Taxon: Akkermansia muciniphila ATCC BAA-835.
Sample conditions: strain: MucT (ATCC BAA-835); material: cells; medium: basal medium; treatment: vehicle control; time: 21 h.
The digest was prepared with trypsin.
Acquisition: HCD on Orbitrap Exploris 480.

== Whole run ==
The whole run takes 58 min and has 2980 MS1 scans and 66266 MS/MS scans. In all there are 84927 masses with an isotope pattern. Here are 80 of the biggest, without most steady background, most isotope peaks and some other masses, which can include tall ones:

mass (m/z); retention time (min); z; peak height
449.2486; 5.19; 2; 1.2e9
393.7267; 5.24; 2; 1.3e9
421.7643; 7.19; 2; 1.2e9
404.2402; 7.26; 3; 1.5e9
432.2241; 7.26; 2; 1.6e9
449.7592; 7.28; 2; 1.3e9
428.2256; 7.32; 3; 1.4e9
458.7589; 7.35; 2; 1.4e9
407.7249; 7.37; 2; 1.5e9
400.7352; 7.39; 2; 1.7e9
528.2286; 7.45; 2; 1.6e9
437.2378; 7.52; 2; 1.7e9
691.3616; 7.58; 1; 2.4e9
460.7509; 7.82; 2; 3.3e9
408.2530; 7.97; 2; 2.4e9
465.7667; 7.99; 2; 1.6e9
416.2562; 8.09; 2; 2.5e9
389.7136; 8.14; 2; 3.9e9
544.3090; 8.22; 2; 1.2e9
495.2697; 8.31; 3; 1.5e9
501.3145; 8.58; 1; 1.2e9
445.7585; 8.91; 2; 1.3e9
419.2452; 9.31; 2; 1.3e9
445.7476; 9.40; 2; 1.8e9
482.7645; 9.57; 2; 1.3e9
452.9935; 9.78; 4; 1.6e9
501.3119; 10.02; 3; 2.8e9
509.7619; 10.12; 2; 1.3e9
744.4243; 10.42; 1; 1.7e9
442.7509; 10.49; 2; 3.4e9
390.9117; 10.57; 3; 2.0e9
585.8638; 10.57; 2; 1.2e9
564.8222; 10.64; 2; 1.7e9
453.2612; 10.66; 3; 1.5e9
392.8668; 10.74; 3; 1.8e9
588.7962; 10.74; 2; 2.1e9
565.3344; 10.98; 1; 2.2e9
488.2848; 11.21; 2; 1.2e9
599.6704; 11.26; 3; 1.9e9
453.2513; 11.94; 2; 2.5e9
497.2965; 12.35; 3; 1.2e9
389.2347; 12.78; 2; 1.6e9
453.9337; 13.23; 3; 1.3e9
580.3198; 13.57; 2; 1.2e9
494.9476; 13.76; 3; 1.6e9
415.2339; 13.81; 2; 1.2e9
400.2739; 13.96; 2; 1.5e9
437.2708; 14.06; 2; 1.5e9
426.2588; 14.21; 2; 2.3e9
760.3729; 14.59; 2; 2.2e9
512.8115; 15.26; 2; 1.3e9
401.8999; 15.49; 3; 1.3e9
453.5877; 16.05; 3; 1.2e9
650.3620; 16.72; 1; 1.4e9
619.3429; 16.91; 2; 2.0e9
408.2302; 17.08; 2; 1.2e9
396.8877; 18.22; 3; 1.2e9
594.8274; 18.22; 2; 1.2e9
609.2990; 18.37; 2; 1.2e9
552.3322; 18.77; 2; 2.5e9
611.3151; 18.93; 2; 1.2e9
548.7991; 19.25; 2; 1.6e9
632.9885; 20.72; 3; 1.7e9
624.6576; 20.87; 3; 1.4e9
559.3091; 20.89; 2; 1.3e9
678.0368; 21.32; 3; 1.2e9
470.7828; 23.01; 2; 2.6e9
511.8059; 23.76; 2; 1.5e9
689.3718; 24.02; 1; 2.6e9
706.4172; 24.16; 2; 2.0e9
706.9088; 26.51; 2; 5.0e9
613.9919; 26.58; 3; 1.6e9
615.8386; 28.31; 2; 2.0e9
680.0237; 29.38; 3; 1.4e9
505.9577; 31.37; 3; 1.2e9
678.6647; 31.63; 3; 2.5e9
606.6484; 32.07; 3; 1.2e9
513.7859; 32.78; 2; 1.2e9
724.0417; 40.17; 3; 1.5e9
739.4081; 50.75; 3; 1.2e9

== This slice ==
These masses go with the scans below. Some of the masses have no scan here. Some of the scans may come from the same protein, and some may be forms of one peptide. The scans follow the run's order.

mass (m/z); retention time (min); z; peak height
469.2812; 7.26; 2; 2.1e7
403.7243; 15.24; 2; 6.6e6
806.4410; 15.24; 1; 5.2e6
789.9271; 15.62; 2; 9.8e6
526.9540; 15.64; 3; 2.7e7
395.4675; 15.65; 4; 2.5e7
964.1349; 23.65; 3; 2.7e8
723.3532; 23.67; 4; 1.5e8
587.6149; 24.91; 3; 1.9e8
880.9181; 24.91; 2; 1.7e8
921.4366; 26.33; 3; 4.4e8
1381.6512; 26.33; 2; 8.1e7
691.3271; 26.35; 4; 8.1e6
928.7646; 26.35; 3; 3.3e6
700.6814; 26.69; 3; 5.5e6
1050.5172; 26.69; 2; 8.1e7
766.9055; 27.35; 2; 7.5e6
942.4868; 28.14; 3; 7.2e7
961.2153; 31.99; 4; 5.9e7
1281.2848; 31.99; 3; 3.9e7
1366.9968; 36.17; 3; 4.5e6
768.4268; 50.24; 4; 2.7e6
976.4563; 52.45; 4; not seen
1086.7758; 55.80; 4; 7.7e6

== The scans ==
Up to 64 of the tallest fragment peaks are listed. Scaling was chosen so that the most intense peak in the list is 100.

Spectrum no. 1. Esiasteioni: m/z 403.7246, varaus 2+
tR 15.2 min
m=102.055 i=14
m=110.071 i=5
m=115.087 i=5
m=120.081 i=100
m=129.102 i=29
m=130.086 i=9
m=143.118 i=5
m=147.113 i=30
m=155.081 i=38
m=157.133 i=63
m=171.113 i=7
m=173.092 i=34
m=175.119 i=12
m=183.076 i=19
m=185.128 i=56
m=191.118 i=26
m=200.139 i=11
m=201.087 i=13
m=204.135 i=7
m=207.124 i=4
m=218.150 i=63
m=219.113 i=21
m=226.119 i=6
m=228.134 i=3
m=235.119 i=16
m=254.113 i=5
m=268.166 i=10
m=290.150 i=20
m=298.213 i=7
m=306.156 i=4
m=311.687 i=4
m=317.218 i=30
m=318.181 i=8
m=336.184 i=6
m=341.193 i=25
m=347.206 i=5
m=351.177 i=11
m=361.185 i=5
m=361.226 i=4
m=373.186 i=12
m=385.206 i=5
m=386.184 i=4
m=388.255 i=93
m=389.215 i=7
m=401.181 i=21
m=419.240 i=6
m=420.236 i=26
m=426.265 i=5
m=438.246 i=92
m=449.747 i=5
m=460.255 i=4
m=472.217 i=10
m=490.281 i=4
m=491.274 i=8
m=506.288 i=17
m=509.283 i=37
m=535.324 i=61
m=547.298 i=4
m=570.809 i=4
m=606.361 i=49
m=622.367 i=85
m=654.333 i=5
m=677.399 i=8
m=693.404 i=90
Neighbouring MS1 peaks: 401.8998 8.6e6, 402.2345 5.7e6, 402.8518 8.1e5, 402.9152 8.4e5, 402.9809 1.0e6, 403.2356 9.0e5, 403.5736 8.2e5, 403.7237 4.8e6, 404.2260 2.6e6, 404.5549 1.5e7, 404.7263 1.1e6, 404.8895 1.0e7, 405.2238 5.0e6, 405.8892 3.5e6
Ions assigned: 147.11 -> y1, 218.15 -> y2, 317.22 -> y3, 388.26 -> y4, 535.32 -> y5, 268.17 -> y5++, 606.36 -> y6, 677.40 -> y7, 201.09 -> b2, 129.10 -> y1-H2O, 130.09 -> y1-NH3, 200.14 -> y2-H2O, 183.08 -> b2-H2O, 254.11 -> b3-H2O, 401.18 -> b4-H2O, 472.22 -> b5-H2O, 102.06 -> a1, 173.09 -> a2, 143.12 -> AV-CO internal, 171.11 -> AV internal, 191.12 -> AF-CO internal, 219.11 -> AF internal, 290.15 -> AAF internal, 318.18 -> FAV internal, 361.19 -> AAFA internal, 389.22 -> AFAV internal, 120.08 -> F immonium
Peptide call: EAAFAVAK
Estimated probability: 99%
Close rivals: none found

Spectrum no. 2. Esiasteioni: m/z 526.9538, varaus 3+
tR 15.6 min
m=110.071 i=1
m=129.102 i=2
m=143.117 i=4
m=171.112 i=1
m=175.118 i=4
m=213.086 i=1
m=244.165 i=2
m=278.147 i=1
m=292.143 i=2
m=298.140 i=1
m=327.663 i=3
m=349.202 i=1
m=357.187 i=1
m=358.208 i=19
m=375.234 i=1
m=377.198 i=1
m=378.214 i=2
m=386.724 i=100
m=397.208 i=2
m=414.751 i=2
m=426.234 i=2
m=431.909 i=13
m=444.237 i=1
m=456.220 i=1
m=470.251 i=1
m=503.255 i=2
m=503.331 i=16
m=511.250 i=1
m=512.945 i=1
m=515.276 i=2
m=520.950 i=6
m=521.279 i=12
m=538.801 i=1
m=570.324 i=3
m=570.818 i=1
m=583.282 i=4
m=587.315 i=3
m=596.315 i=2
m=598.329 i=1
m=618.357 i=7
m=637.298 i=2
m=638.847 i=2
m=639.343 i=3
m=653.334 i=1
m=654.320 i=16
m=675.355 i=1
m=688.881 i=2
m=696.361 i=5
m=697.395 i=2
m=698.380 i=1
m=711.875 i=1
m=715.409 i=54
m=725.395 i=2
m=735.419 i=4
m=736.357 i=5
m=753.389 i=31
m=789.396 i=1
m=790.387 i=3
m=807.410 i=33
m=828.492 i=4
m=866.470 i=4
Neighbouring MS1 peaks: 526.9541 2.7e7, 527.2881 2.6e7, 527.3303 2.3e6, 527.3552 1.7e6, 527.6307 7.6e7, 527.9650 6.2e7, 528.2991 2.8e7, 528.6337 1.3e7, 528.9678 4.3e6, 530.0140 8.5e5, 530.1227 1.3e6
Ions assigned: 175.12 -> y1, 503.26 -> y4, 386.72 -> y6++, 444.24 -> y7++, 431.91 -> y10+++, 470.25 -> y11+++, 171.11 -> b2, 807.41 -> b7, 538.80 -> b9++, 596.32 -> b10++, 653.33 -> b11++, 378.21 -> y6-NH3++, 638.85 -> y10-NH3++, 696.36 -> y11-NH3++, 675.36 -> b6-NH3, 789.40 -> b7-H2O, 790.39 -> b7-NH3, 587.32 -> b10-H2O++, 143.12 -> a2, 520.95 -> precursor-H2O+++, 521.28 -> precursor-NH3+++, 110.07 -> H immonium, 639.34 -> y10-NH3++ isotope
Peptide call: GIDHIRDLRDNVR
Estimated probability: 99%
Close rivals: none found
Probably mixed in: KNNPEAVIPDSRLK, 3+, precursor 527.63. Ions: 357.19 -> b3, 503.33 -> y4, 583.28 -> b5, 618.36 -> y5, 654.32 -> b6, 715.41 -> y6, 753.39 -> b7, 828.49 -> y7, 866.47 -> b8

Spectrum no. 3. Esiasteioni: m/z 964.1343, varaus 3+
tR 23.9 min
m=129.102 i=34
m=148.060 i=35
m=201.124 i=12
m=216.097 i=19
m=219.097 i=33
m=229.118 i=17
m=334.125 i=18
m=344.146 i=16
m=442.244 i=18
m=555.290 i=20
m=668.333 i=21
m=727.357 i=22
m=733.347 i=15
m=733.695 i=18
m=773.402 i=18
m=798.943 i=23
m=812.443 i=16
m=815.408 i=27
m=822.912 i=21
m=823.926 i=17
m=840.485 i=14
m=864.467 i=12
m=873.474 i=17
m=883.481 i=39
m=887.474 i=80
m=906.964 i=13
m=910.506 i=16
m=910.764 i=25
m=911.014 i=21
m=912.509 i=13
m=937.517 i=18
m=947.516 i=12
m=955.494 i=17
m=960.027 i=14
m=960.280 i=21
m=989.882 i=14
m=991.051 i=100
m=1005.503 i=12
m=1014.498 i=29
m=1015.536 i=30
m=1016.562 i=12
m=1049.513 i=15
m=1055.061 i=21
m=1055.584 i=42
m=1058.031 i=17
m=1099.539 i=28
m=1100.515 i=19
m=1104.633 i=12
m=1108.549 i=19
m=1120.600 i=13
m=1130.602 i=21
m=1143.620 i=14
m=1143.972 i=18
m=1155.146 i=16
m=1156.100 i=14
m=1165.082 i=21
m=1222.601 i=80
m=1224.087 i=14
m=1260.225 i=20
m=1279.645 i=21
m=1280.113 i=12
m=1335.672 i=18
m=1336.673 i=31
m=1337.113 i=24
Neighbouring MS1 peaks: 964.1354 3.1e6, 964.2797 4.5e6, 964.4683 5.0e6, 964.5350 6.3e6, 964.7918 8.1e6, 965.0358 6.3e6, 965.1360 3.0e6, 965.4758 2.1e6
Ions assigned: 148.06 -> y1, 219.10 -> y2, 334.13 -> y3, 812.44 -> b8, 883.48 -> b9, 442.24 -> b9++, 555.29 -> b11++, 1335.67 -> b13, 668.33 -> b13++, 822.91 -> b16++, 906.96 -> b18++, 1014.50 -> b20++, 1058.03 -> b21++, 1108.55 -> b22++, 1165.08 -> b23++, 1222.60 -> b24++, 1336.67 -> b26++, 1337.11 -> y26-H2O++, 1005.50 -> b20-H2O++, 1049.51 -> b21-NH3++, 1099.54 -> b22-H2O++, 1156.10 -> b23-H2O++, 344.15 -> DID internal
Peptide call: KAASVHAFAPEPETHAPASQSTLDIDAE
Estimated probability: 99%
Close rivals: none found

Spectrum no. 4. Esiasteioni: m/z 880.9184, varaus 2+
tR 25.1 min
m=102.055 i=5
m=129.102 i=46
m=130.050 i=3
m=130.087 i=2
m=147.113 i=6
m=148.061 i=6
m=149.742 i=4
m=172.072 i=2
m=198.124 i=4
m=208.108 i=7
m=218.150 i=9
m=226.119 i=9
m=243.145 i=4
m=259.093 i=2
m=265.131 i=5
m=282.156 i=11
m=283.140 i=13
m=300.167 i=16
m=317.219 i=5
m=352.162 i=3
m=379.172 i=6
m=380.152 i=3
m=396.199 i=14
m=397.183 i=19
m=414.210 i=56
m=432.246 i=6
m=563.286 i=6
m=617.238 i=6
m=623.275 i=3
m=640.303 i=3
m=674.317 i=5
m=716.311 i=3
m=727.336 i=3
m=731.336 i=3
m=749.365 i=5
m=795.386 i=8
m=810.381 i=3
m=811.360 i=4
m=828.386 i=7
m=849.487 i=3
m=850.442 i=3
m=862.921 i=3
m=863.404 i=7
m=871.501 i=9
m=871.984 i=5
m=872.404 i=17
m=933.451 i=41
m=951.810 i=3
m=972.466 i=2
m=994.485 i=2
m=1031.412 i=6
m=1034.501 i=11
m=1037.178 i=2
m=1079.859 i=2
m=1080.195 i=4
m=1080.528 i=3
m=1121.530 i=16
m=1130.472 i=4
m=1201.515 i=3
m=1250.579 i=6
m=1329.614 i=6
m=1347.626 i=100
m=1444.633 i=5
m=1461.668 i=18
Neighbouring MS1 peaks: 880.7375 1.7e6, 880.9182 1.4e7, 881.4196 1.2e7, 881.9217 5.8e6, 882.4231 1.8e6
Ions assigned: 147.11 -> y1, 218.15 -> y2, 317.22 -> y3, 432.25 -> y4, 563.29 -> y5, 749.37 -> y6, 933.45 -> y8, 1034.50 -> y9, 1121.53 -> y10, 1250.58 -> y11, 1347.63 -> y12, 674.32 -> y12++, 1461.67 -> y13, 731.34 -> y13++, 795.39 -> y14++, 172.07 -> b2, 300.17 -> b3, 414.21 -> b4, 640.30 -> b6, 727.34 -> b7, 828.39 -> b8, 129.10 -> y1-H2O, 130.09 -> y1-NH3, 282.16 -> b3-H2O, 283.14 -> b3-NH3, 396.20 -> b4-H2O, 397.18 -> b4-NH3, 623.28 -> b6-NH3, 810.38 -> b8-H2O, 811.36 -> b8-NH3, 872.40 -> precursor-NH3++, 243.15 -> NK internal, 617.24 -> PSWMD internal, 716.31 -> PSWMDV internal, 102.06 -> E immonium
Peptide call: GNKNPESTPSWMDVAK
Estimated probability: 99%
Close rivals: none found

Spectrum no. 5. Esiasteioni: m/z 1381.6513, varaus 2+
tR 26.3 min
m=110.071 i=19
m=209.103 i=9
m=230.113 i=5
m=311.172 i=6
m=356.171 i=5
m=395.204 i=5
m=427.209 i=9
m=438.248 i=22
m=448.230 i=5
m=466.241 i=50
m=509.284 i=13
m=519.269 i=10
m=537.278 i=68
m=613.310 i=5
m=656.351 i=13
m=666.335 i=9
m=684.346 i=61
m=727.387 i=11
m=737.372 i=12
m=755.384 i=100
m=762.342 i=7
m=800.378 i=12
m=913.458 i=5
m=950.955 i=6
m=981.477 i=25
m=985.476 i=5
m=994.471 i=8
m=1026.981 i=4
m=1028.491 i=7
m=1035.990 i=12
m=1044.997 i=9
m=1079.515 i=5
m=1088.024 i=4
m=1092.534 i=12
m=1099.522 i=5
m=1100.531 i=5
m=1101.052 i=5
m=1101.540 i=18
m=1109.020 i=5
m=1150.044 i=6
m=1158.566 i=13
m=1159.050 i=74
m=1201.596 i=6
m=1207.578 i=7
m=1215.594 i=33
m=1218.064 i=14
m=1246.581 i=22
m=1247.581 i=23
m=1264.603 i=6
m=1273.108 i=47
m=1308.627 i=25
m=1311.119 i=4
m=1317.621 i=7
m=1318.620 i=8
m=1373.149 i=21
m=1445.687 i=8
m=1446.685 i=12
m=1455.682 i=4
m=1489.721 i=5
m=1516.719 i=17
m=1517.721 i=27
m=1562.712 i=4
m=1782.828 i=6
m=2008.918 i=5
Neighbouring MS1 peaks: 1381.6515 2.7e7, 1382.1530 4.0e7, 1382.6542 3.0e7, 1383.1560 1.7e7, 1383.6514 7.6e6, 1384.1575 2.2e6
Against scan 3, the neutral mass is about 128.09 Da lighter. Moved by the same mass: that scan's b8 to 684.35 (b7 here), b9 to 755.38 (b8 here), b13 to 1207.58 (b12 here).
Ions assigned: 1246.58 -> y12, 1317.62 -> y13, 230.11 -> b3, 466.24 -> b5, 537.28 -> b6, 684.35 -> b7, 755.38 -> b8, 981.48 -> b10, 1207.58 -> b12, 1308.63 -> b13, 1445.69 -> b14, 1516.72 -> b15, 311.17 -> b4-H2O, 448.23 -> b5-H2O, 519.27 -> b6-H2O, 666.34 -> b7-H2O, 737.37 -> b8-H2O, 1035.99 -> b21-NH3++, 1092.53 -> b22-NH3++, 1150.04 -> b23-NH3++, 438.25 -> a5, 509.28 -> a6, 656.35 -> a7, 727.39 -> a8, 1373.15 -> precursor-NH3++, 209.10 -> HA internal, 356.17 -> HAF internal, 395.20 -> ASVH internal, 427.21 -> HAFA internal, 110.07 -> H immonium, 1247.58 -> y12 isotope, 1318.62 -> y13 isotope, 1446.69 -> b14 isotope, 1517.72 -> b15 isotope
Peptide call: AASVHAFAPEPETHAPASQSTLDIDAE
Estimated probability: 90%
Close rivals: none found

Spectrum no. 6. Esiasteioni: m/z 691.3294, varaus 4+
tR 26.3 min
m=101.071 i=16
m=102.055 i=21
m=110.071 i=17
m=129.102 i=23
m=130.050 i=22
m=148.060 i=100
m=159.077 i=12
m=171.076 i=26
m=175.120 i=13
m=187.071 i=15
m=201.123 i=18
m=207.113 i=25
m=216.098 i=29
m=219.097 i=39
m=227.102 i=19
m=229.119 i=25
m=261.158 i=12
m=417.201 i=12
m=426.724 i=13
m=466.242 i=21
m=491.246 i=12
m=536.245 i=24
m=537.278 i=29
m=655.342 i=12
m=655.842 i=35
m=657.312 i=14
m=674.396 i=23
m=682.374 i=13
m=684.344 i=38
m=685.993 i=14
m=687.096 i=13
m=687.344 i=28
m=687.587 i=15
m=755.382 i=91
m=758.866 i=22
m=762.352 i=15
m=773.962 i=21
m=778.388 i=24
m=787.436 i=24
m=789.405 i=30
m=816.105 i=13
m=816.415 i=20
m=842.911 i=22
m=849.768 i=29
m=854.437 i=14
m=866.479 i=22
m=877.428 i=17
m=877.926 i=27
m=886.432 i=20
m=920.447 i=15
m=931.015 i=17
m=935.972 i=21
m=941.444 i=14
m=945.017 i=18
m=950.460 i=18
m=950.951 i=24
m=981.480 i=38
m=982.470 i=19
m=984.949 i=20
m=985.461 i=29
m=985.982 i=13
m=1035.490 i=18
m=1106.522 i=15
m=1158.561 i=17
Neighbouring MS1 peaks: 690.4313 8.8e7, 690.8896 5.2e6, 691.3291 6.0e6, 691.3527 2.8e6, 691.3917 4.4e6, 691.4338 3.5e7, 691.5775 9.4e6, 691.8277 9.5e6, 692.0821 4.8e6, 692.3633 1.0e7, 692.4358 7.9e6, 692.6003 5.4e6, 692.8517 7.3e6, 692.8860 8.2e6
The same neutral mass as scan 5, in a different charge state and at about the same time. The peaks in common include that scan's b5, b6, b7, b8 and b10.
Ions assigned: 148.06 -> y1, 219.10 -> y2, 466.24 -> b5, 537.28 -> b6, 684.34 -> b7, 755.38 -> b8, 426.72 -> b9++, 981.48 -> b10, 491.25 -> b10++, 758.87 -> b15++, 842.91 -> b17++, 886.43 -> b18++, 950.46 -> b19++, 1158.56 -> b23++, 130.05 -> y1-H2O, 657.31 -> y6-H2O, 877.43 -> b18-H2O++, 941.44 -> b19-H2O++, 984.95 -> b20-H2O++, 985.46 -> b20-NH3++, 1035.49 -> b21-H2O++, 159.08 -> AS internal, 187.07 -> DA internal, 201.12 -> LD-CO internal, 216.10 -> SQ internal, 227.10 -> PE internal, 229.12 -> LD internal, 417.20 -> STLD internal, 536.25 -> PETHA internal, 101.07 -> Q immonium, 102.06 -> E immonium, 110.07 -> H immonium, 877.93 -> b18-H2O++ isotope
Peptide call: AASVHAFAPEPETHAPASQSTLDIDAE
Estimated probability: 98%
Close rivals: none found

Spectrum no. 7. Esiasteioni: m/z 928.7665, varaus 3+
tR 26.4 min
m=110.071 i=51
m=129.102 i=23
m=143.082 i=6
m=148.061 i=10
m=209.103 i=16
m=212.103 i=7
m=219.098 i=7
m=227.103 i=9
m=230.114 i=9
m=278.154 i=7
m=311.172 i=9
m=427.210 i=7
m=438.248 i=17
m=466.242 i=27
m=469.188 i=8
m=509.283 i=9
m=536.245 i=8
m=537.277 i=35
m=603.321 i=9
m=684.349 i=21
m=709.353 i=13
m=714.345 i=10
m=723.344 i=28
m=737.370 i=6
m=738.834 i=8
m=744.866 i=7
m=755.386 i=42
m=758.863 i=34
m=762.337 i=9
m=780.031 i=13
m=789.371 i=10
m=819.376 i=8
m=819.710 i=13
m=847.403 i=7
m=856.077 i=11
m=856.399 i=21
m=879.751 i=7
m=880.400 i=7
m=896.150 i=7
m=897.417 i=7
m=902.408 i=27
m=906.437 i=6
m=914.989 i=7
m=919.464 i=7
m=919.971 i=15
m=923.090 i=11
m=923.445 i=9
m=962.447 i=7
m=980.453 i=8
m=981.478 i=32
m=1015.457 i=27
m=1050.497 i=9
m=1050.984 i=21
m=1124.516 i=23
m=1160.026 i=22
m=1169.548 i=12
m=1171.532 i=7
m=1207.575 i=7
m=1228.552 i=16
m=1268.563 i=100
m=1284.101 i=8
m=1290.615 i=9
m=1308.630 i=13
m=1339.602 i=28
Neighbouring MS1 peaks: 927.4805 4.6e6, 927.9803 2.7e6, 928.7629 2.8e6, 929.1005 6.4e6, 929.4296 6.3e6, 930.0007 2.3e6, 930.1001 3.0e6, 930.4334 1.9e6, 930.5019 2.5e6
Relative to scan 6, the neutral mass is about 21.99 Da heavier. Recurring here: that scan's b5, b6, b7, b8, b10, b15++, y1 and y2. Moved by the same mass, divided by the ion's charge: that scan's b23++ to 1169.55.
Ions assigned: 148.06 -> y1, 219.10 -> y2, 1268.56 -> y12, 1339.60 -> y13, 738.83 -> y14++, 789.37 -> y15++, 902.41 -> y17++, 1015.46 -> y19++, 1050.98 -> y20++, 1124.52 -> y21++, 1160.03 -> y22++, 1228.55 -> y23++, 143.08 -> b2, 230.11 -> b3, 466.24 -> b5, 537.28 -> b6, 684.35 -> b7, 755.39 -> b8, 981.48 -> b10, 1207.58 -> b12, 1308.63 -> b13, 723.34 -> b14++, 758.86 -> b15++, 1169.55 -> b23++, 212.10 -> b3-H2O, 311.17 -> b4-H2O, 737.37 -> b8-H2O, 1290.62 -> b13-H2O, 714.35 -> b14-H2O++, 438.25 -> a5, 509.28 -> a6, 923.09 -> precursor-NH3+++, 209.10 -> HA internal, 227.10 -> PE internal, 427.21 -> HAFA internal, 536.25 -> PETHA internal, 110.07 -> H immonium
Peptide call: AASVHAFAPEPETHAPASQSTLDIDAE, carrying a sodium ion in place of a proton (+21.982 Da) at an undetermined site
Estimated probability: 90%
Close rivals: none found

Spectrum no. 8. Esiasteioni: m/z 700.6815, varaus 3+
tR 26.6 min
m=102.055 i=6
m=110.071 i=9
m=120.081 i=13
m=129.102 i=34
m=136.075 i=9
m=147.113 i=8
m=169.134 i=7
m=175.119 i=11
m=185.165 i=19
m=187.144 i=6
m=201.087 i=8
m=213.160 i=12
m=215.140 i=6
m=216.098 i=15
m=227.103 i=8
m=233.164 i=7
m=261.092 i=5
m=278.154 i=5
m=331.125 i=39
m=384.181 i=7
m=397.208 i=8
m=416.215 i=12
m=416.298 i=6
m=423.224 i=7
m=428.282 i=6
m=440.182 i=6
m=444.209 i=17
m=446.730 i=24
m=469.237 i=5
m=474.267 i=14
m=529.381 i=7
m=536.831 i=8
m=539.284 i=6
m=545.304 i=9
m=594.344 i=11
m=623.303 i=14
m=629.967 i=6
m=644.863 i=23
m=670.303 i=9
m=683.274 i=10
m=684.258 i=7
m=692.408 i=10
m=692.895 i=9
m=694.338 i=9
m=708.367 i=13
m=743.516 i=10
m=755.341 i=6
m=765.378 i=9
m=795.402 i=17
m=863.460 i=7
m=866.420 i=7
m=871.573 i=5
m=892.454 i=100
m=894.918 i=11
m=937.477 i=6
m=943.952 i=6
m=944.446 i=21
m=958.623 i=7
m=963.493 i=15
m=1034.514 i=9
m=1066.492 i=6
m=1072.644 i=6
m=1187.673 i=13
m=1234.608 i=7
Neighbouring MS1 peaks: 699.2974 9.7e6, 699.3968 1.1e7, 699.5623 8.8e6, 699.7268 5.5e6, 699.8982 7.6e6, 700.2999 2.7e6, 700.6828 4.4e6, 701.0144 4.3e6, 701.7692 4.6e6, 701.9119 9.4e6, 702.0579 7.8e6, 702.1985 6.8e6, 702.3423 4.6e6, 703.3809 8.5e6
Ions assigned: 175.12 -> y1, 474.27 -> y4, 545.30 -> y5, 708.37 -> y6, 795.40 -> y7, 892.45 -> y8, 446.73 -> y8++, 963.49 -> y9, 1234.61 -> y12, 216.10 -> b2, 331.13 -> b3, 444.21 -> b4, 670.30 -> b6, 866.42 -> b8, 416.22 -> a4, 201.09 -> AE internal, 227.10 -> PE internal, 397.21 -> EPVA internal, 423.22 -> PEPV internal, 539.28 -> PVAEAA internal, 623.30 -> PEPVAE internal, 102.06 -> E immonium, 136.08 -> Y immonium
Peptide call: SQDIPEPVAEAAPSYAPTTR
Estimated probability: 99%
Close rivals: none found

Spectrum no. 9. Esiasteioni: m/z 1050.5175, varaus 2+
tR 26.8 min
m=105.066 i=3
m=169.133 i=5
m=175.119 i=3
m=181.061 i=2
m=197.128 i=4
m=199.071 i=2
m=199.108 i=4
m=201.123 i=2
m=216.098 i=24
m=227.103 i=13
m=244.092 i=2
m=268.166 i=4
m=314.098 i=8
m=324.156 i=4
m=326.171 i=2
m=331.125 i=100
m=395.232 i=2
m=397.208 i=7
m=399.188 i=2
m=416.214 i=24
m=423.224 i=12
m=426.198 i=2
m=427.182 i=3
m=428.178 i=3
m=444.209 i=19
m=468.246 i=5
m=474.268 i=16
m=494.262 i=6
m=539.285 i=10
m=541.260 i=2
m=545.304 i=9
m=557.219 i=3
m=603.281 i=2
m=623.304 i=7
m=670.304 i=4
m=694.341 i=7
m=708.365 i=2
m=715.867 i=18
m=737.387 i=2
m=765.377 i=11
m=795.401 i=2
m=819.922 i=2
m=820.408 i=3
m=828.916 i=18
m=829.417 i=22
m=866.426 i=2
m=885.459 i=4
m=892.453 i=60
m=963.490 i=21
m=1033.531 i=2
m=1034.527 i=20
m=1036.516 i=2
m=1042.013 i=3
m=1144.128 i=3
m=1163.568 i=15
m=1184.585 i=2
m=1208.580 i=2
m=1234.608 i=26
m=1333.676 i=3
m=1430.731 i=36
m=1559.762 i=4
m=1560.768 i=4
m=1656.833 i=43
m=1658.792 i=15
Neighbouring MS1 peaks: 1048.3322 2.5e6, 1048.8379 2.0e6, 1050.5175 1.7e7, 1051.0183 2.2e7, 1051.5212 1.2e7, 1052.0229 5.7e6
Same neutral mass as scan 8, in a different charge state and at about the same time. The peaks in common include scan 8's y1, y4, y5, y6, y7, y8, y9 and y12.
Ions assigned: 175.12 -> y1, 474.27 -> y4, 545.30 -> y5, 708.37 -> y6, 795.40 -> y7, 892.45 -> y8, 963.49 -> y9, 1034.53 -> y10, 1163.57 -> y11, 1234.61 -> y12, 1333.68 -> y13, 1430.73 -> y14, 715.87 -> y14++, 1559.76 -> y15, 1656.83 -> y16, 828.92 -> y16++, 885.46 -> y17++, 216.10 -> b2, 331.13 -> b3, 444.21 -> b4, 541.26 -> b5, 670.30 -> b6, 866.43 -> b8, 1208.58 -> b12, 820.41 -> y16-NH3++, 199.07 -> b2-NH3, 314.10 -> b3-NH3, 426.20 -> b4-H2O, 427.18 -> b4-NH3, 416.21 -> a4, 1042.01 -> precursor-NH3++, 169.13 -> PV-CO internal, 197.13 -> PV internal, 199.11 -> PT internal, 227.10 -> PE internal, 244.09 -> QD internal, 268.17 -> PVA internal, 324.16 -> PEP internal, 326.17 -> DIP internal, 397.21 -> EPVA internal, 423.22 -> PEPV internal, 468.25 -> PVAEA internal, 494.26 -> PEPVA internal, 539.29 -> PVAEAA internal, 623.30 -> PEPVAE internal, 829.42 -> y16++ isotope, 1560.77 -> y15 isotope
Peptide call: SQDIPEPVAEAAPSYAPTTR
Estimated probability: 99%
Close rivals: none found

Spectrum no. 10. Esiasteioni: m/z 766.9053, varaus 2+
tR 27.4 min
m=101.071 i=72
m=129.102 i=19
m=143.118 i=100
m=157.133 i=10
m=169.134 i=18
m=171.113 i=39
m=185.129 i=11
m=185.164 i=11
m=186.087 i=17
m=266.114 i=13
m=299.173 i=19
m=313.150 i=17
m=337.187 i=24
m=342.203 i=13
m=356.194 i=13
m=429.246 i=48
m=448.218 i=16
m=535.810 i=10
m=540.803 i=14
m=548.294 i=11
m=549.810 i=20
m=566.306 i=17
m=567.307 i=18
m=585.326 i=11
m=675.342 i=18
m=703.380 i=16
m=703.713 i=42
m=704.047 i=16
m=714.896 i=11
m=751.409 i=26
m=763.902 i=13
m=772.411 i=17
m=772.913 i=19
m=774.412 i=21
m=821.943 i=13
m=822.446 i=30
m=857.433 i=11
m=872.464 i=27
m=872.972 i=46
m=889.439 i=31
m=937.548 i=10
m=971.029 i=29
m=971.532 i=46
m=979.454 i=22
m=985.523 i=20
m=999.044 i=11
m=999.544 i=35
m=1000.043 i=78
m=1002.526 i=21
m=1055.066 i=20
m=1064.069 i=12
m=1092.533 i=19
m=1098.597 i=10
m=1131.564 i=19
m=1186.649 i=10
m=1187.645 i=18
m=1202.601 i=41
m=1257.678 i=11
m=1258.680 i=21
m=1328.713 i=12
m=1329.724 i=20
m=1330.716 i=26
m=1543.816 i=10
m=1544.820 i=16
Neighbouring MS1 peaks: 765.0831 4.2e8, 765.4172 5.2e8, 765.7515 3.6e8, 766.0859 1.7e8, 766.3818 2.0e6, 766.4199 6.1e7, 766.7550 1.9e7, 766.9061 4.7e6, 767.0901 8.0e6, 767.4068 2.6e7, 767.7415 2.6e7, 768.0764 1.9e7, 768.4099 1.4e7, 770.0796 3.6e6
Ions assigned: 979.45 -> y8, 1092.53 -> y9, 342.20 -> b3, 185.16 -> a2
Peptide call: LVEVLAETEDKMR
Estimated probability: 70%
Close rivals: other - 30%
Probably mixed in: LAVMRDGNKIAELDVNAVESR, 3+, precursor 767.40. Ions: 185.13 -> b2, 675.34 -> y6, 774.41 -> y7, 857.43 -> b8, 889.44 -> y8, 985.52 -> b9, 1002.53 -> y9, 1131.56 -> y10, 1202.60 -> y11

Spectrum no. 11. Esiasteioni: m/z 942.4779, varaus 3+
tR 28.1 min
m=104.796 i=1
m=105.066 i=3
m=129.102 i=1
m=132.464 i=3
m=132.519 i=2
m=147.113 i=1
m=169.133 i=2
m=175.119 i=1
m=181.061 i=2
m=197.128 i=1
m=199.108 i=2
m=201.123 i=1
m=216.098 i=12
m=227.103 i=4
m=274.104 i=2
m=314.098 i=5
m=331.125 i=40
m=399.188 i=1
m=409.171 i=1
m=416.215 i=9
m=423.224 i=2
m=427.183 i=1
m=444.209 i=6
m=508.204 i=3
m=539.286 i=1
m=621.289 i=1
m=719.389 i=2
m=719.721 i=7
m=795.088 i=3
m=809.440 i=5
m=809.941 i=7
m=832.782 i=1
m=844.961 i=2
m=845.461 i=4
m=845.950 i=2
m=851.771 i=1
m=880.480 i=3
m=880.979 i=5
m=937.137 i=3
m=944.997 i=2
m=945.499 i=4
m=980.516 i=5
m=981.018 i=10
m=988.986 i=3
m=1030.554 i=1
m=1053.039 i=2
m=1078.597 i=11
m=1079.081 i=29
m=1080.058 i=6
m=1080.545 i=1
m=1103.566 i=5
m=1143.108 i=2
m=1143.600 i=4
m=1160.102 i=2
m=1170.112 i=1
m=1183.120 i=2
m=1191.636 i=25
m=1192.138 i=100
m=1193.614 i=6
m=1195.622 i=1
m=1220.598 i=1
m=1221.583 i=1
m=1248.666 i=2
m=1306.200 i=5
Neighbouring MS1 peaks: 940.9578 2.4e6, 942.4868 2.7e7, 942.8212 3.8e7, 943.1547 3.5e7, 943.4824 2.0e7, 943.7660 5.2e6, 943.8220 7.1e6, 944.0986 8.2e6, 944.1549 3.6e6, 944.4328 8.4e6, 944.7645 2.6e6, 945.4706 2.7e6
Relative to scan 8, this peptide measures about 725.39 Da heavier. Recurring here: that scan's b2, b3, b4 and y1. Moved by the same mass, divided by the ion's charge: that scan's y8++ to 809.44 (y14++ here).
Ions assigned: 175.12 -> y1, 809.44 -> y14++, 844.96 -> y15++, 880.48 -> y16++, 945.00 -> y17++, 980.52 -> y18++, 1143.11 -> y21++, 1191.64 -> y22++, 216.10 -> b2, 331.13 -> b3, 444.21 -> b4, 1183.12 -> y22-NH3++, 314.10 -> b3-NH3, 427.18 -> b4-NH3, 416.22 -> a4, 423.22 -> PEPV internal, 539.29 -> PVAEAA internal, 809.94 -> y14++ isotope, 845.46 -> y15++ isotope, 880.98 -> y16++ isotope, 945.50 -> y17++ isotope, 981.02 -> y18++ isotope
Peptide call: SQDIPEPVAEAAPSYAPTTRVQQLTR
Estimated probability: 90%
Close rivals: none found

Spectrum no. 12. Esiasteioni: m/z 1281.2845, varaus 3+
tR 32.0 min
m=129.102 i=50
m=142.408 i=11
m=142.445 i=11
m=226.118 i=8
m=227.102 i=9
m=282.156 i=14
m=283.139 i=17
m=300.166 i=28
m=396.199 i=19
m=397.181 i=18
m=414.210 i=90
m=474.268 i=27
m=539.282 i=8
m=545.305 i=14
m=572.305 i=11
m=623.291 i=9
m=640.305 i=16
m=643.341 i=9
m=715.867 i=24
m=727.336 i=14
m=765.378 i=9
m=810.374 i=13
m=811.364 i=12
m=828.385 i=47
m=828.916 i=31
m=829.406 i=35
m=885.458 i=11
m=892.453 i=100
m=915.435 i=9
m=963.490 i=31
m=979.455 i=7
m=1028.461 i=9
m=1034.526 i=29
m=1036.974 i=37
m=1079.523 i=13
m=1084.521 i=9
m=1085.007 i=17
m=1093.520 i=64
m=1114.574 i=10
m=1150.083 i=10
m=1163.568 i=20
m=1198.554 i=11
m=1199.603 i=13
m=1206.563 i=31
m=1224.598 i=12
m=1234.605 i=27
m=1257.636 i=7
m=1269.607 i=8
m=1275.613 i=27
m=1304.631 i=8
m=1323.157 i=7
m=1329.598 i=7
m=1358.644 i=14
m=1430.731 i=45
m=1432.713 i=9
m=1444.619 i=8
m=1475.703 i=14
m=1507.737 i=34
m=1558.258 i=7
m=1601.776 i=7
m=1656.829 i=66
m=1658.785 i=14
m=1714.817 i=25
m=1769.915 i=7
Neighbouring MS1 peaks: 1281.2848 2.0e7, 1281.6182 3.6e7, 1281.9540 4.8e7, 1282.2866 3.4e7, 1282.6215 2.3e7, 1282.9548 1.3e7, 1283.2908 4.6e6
Against scan 8, this peptide measures about 1741.81 Da heavier. Recurring here: scan 8's y4, y5, y8, y9 and y12.
Ions assigned: 474.27 -> y4, 545.31 -> y5, 892.45 -> y8, 963.49 -> y9, 1034.53 -> y10, 1163.57 -> y11, 1234.61 -> y12, 1430.73 -> y14, 715.87 -> y14++, 1656.83 -> y16, 828.92 -> y16++, 1769.92 -> y17, 885.46 -> y17++, 1114.57 -> y21++, 1150.08 -> y22++, 1199.60 -> y23++, 1507.74 -> y28++, 1558.26 -> y29++, 1601.78 -> y30++, 1714.82 -> y32++, 300.17 -> b3, 414.21 -> b4, 640.31 -> b6, 727.34 -> b7, 828.39 -> b8, 1198.55 -> b11, 1329.60 -> b12, 1444.62 -> b13, 915.44 -> b17++, 979.46 -> b18++, 1036.97 -> b19++, 1093.52 -> b20++, 1206.56 -> b22++, 1304.63 -> b24++, 1475.70 -> b28++, 282.16 -> b3-H2O, 283.14 -> b3-NH3, 396.20 -> b4-H2O, 397.18 -> b4-NH3, 810.37 -> b8-H2O, 811.36 -> b8-NH3, 1028.46 -> b19-NH3++, 1084.52 -> b20-H2O++, 1085.01 -> b20-NH3++, 1275.61 -> precursor-NH3+++, 227.10 -> PE internal, 539.28 -> PVAEAA internal
Peptide call: GNKNPESTPSWMDVAKSQDIPEPVAEAAPSYAPTTR
Estimated probability: 99%
Close rivals: none found

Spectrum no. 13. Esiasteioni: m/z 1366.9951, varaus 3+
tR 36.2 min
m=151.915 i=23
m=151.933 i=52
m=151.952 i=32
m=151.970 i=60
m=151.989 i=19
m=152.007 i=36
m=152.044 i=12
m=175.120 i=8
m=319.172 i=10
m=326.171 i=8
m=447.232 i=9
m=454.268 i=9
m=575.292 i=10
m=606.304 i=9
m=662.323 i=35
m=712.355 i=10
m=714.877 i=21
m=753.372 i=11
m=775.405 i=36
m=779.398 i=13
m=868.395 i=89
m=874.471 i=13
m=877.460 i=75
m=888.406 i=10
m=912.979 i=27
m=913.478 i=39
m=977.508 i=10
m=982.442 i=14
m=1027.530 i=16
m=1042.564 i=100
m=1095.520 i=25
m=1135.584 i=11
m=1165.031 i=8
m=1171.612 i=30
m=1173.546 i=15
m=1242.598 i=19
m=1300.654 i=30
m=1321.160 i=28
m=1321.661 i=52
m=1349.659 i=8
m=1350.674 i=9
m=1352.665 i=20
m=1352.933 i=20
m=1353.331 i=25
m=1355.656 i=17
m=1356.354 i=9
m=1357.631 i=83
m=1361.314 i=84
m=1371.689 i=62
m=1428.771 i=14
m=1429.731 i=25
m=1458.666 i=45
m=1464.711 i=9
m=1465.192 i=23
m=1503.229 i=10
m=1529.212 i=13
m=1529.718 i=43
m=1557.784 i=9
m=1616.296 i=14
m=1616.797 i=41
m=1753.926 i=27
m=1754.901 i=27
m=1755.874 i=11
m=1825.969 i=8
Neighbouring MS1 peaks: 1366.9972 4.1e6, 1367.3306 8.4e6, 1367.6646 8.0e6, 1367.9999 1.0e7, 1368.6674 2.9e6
Ions assigned: 175.12 -> y1, 319.17 -> y3, 447.23 -> y4, 575.29 -> y5, 662.32 -> y6, 775.41 -> y7, 874.47 -> y8, 1042.56 -> y10, 1171.61 -> y11, 1300.65 -> y12, 714.88 -> y13++, 1557.78 -> y14, 779.40 -> y14++, 1753.93 -> y16, 877.46 -> y16++, 912.98 -> y17++, 1027.53 -> y19++, 1321.16 -> y25++, 1371.69 -> y26++, 1616.30 -> y30++, 606.30 -> b5, 753.37 -> b6, 868.40 -> b7, 982.44 -> b8, 1095.52 -> b9, 1242.60 -> b10, 1357.63 -> b11, 1458.67 -> b12, 1173.55 -> b21++, 1464.71 -> b26++, 1529.21 -> b27++, 1165.03 -> b21-NH3++, 1361.31 -> precursor-NH3+++, 326.17 -> PVE internal, 454.27 -> PVEK internal, 712.36 -> PVEKEE internal, 913.48 -> y17++ isotope, 1321.66 -> y25++ isotope, 1529.72 -> b27++ isotope, 1616.80 -> y30++ isotope
Peptide call: RTNSFFDNLFDTPSTSSQTQAPVEKEEPAVLSQQSGR
Estimated probability: 99%
Close rivals: none found

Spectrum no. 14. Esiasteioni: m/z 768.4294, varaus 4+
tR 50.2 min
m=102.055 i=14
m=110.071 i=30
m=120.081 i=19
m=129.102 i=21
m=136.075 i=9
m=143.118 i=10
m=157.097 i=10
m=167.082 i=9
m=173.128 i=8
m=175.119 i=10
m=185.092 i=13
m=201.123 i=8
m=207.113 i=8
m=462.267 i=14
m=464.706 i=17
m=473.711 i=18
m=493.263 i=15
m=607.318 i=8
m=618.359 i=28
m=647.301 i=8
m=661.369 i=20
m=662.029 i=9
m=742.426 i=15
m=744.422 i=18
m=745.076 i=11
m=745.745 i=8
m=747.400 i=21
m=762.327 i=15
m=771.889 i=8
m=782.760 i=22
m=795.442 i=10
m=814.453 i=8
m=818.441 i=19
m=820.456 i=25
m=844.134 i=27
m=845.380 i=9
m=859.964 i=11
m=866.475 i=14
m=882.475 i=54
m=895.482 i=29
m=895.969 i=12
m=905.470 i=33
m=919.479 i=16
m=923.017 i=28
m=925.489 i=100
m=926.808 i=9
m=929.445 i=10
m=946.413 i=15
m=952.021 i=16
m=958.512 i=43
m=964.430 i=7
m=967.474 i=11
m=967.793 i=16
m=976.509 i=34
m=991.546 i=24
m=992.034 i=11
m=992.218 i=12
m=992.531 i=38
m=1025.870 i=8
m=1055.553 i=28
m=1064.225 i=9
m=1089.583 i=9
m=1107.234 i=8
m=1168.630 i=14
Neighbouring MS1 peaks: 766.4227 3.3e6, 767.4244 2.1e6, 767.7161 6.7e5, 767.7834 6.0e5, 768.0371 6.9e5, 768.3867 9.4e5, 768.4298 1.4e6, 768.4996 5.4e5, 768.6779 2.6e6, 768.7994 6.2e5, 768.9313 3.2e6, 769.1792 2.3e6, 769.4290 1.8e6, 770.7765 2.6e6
Ions assigned: 175.12 -> y1, 462.27 -> y4, 618.36 -> y6, 747.40 -> y7, 818.44 -> y8, 905.47 -> y9, 976.51 -> y10, 1089.58 -> y11, 795.44 -> y15++, 859.96 -> y16++, 895.48 -> y17++, 952.02 -> y18++, 742.43 -> b6, 1055.55 -> b9, 1168.63 -> b10, 866.48 -> b15++, 923.02 -> b16++, 991.55 -> b17++, 661.37 -> b17+++, 129.10 -> GV-CO internal, 157.10 -> GV internal, 167.08 -> PS-H2O internal, 173.13 -> SL-CO internal, 185.09 -> PS internal, 201.12 -> SL internal, 102.06 -> E immonium, 110.07 -> H immonium, 120.08 -> F immonium
Peptide call: FDLRPIPSEIIAEHLLHIASAEGVSLSR
Estimated probability: 90%
Close rivals: none found

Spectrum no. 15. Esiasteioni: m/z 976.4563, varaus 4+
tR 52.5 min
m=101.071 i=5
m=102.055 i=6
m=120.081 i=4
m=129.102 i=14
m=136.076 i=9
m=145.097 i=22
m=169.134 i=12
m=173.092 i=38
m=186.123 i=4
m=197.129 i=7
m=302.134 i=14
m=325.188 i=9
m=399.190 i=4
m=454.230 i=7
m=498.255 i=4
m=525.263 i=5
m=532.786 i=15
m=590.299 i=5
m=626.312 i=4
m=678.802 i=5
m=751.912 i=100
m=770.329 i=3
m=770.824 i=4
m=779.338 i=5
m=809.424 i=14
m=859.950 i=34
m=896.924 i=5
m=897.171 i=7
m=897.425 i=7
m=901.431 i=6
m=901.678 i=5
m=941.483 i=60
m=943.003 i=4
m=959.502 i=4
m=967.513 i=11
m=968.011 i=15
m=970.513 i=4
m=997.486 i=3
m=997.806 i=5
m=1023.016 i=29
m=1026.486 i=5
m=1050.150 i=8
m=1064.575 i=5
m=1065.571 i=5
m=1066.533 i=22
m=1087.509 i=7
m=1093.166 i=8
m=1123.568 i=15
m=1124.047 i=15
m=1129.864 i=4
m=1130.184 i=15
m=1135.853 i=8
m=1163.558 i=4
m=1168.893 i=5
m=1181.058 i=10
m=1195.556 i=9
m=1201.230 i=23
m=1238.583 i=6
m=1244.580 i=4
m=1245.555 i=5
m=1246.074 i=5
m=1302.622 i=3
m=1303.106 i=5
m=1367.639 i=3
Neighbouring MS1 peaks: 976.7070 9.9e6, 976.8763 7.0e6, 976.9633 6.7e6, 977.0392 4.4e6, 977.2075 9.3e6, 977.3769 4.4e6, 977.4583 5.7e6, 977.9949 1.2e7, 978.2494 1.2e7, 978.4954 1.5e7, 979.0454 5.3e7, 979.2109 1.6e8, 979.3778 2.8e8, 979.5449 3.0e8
Ions assigned: 1064.58 -> y9, 532.79 -> y9++, 590.30 -> y10++, 751.91 -> y13++, 809.42 -> y14++, 859.95 -> y15++, 941.48 -> y16++, 1023.02 -> y17++, 1066.53 -> y18++, 1123.57 -> y19++, 1181.06 -> y20++, 1302.62 -> y22++, 997.49 -> y25+++, 1026.49 -> y26+++, 1050.15 -> y27+++, 1093.17 -> y28+++, 1135.85 -> y29+++, 1168.89 -> y30+++, 1201.23 -> y31+++, 173.09 -> b2, 302.13 -> b3, 399.19 -> b4, 498.26 -> b5, 626.31 -> b6, 145.10 -> a2, 169.13 -> PV-CO internal, 197.13 -> PV internal, 325.19 -> PVQ internal, 454.23 -> EPVQ internal, 525.26 -> PVQEA internal, 101.07 -> Q immonium, 102.06 -> E immonium, 120.08 -> F immonium, 136.08 -> Y immonium, 1065.57 -> y9 isotope
Peptide call: TAEPVQEASKEENEDNSYYTDPLIDAAMEIFRAR
Estimated probability: 99%
Close rivals: none found

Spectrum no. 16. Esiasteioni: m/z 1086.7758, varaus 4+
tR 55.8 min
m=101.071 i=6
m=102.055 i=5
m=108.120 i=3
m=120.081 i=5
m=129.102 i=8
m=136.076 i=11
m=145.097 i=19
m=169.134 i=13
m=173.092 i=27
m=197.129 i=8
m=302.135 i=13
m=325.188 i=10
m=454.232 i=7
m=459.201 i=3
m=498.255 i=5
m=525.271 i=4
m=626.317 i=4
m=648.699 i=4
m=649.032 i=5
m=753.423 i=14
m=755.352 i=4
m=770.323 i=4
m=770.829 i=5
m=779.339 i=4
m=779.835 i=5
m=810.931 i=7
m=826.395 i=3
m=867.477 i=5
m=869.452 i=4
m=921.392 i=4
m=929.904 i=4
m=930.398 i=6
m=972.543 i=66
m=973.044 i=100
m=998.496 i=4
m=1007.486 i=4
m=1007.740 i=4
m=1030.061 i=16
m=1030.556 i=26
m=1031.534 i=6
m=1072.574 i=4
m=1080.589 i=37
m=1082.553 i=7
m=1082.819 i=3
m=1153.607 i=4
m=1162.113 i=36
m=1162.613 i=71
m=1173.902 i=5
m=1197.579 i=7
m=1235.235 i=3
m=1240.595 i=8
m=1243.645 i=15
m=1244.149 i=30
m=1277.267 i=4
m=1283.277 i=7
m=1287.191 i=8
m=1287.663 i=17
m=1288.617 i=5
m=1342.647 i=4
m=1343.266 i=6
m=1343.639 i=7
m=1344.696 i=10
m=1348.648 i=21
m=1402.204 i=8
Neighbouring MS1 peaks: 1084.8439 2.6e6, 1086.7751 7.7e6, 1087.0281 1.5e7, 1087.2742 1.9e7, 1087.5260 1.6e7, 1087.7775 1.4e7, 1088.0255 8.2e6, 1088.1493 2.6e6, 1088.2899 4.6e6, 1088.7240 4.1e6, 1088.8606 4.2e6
Against scan 15, the neutral mass is about 441.28 Da heavier. Recurring here: that scan's b2, b3, b5 and b6. Moved by the same mass, divided by the ion's charge: that scan's y9++ to 753.42 (y13++ here), y10++ to 810.93 (y14++ here), y13++ to 972.54 (y17++ here), y14++ to 1030.06 (y18++ here), y15++ to 1080.59 (y19++ here).
Ions assigned: 753.42 -> y13++, 810.93 -> y14++, 867.48 -> y15++, 972.54 -> y17++, 648.70 -> y17+++, 1030.06 -> y18++, 1080.59 -> y19++, 1162.11 -> y20++, 1243.65 -> y21++, 173.09 -> b2, 302.14 -> b3, 498.26 -> b5, 626.32 -> b6, 755.35 -> b7, 826.40 -> b8, 929.90 -> b17++, 1153.61 -> y20-NH3++, 921.39 -> b17-NH3++, 145.10 -> a2, 325.19 -> PVQ internal, 454.23 -> EPVQ internal, 525.27 -> PVQEA internal, 101.07 -> Q immonium, 102.06 -> E immonium, 120.08 -> F immonium, 136.08 -> Y immonium, 649.03 -> y17+++ isotope, 930.40 -> b17++ isotope, 973.04 -> y17++ isotope, 1030.56 -> y18++ isotope, 1162.61 -> y20++ isotope, 1244.15 -> y21++ isotope
Peptide call: TAEPVQEASKEENEDNSYYTDPLIDAAMEIFRARIISQ
Estimated probability: 90%
Close rivals: none found

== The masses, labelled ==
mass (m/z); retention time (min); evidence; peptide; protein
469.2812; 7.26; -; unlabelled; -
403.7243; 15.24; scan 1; EAAFAVAK; dnaX
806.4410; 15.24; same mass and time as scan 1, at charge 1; EAAFAVAK; dnaX
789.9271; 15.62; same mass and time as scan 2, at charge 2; GIDHIRDLRDNVR; dnaX
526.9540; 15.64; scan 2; GIDHIRDLRDNVR; dnaX
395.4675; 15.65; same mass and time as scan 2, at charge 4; GIDHIRDLRDNVR; dnaX
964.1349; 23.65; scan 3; KAASVHAFAPEPETHAPASQSTLDIDAE; Polymer-forming cytoskeletal protein (B2UL03)
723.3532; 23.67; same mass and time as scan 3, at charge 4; KAASVHAFAPEPETHAPASQSTLDIDAE; Polymer-forming cytoskeletal protein (B2UL03)
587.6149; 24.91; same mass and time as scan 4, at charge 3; GNKNPESTPSWMDVAK; Polymer-forming cytoskeletal protein (B2UL03)
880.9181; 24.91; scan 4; GNKNPESTPSWMDVAK; Polymer-forming cytoskeletal protein (B2UL03)
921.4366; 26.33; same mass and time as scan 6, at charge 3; AASVHAFAPEPETHAPASQSTLDIDAE; Polymer-forming cytoskeletal protein (B2UL03)
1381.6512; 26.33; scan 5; AASVHAFAPEPETHAPASQSTLDIDAE; Polymer-forming cytoskeletal protein (B2UL03)
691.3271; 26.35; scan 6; AASVHAFAPEPETHAPASQSTLDIDAE; Polymer-forming cytoskeletal protein (B2UL03)
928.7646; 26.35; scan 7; AASVHAFAPEPETHAPASQSTLDIDAE with a sodium ion in place of a proton (+21.982 Da); the site is not settled; Polymer-forming cytoskeletal protein (B2UL03)
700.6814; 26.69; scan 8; SQDIPEPVAEAAPSYAPTTR; Polymer-forming cytoskeletal protein (B2UL03)
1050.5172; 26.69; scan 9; SQDIPEPVAEAAPSYAPTTR; Polymer-forming cytoskeletal protein (B2UL03)
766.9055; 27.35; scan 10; LVEVLAETEDKMR (uncertain); dnaX, if the peptide is right
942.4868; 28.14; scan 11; SQDIPEPVAEAAPSYAPTTRVQQLTR; Polymer-forming cytoskeletal protein (B2UL03)
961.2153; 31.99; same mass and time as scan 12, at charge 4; GNKNPESTPSWMDVAKSQDIPEPVAEAAPSYAPTTR; Polymer-forming cytoskeletal protein (B2UL03)
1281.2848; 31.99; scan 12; GNKNPESTPSWMDVAKSQDIPEPVAEAAPSYAPTTR; Polymer-forming cytoskeletal protein (B2UL03)
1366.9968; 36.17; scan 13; RTNSFFDNLFDTPSTSSQTQAPVEKEEPAVLSQQSGR; dnaX
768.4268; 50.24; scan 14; FDLRPIPSEIIAEHLLHIASAEGVSLSR; dnaX
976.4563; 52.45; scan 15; TAEPVQEASKEENEDNSYYTDPLIDAAMEIFRAR; dnaX
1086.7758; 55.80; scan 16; TAEPVQEASKEENEDNSYYTDPLIDAAMEIFRARIISQ; dnaX

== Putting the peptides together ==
- Scans 1, 2, 13, 14, 15 and 16: 6 peptides of DNA polymerase III subunit gamma/tau (dnaX, B2URG8). These scans cover residues 100-112, 173-208, 542-578 and 695-732 of its 732 residues. Scan 10 may belong here too.
- Scans 3, 4, 5, 6, 7, 8, 9, 11 and 12: 6 peptides of Polymer-forming cytoskeletal protein (Amuc_1454, B2UL03). These scans cover residues 13-54 and 168-195 of its 195 residues.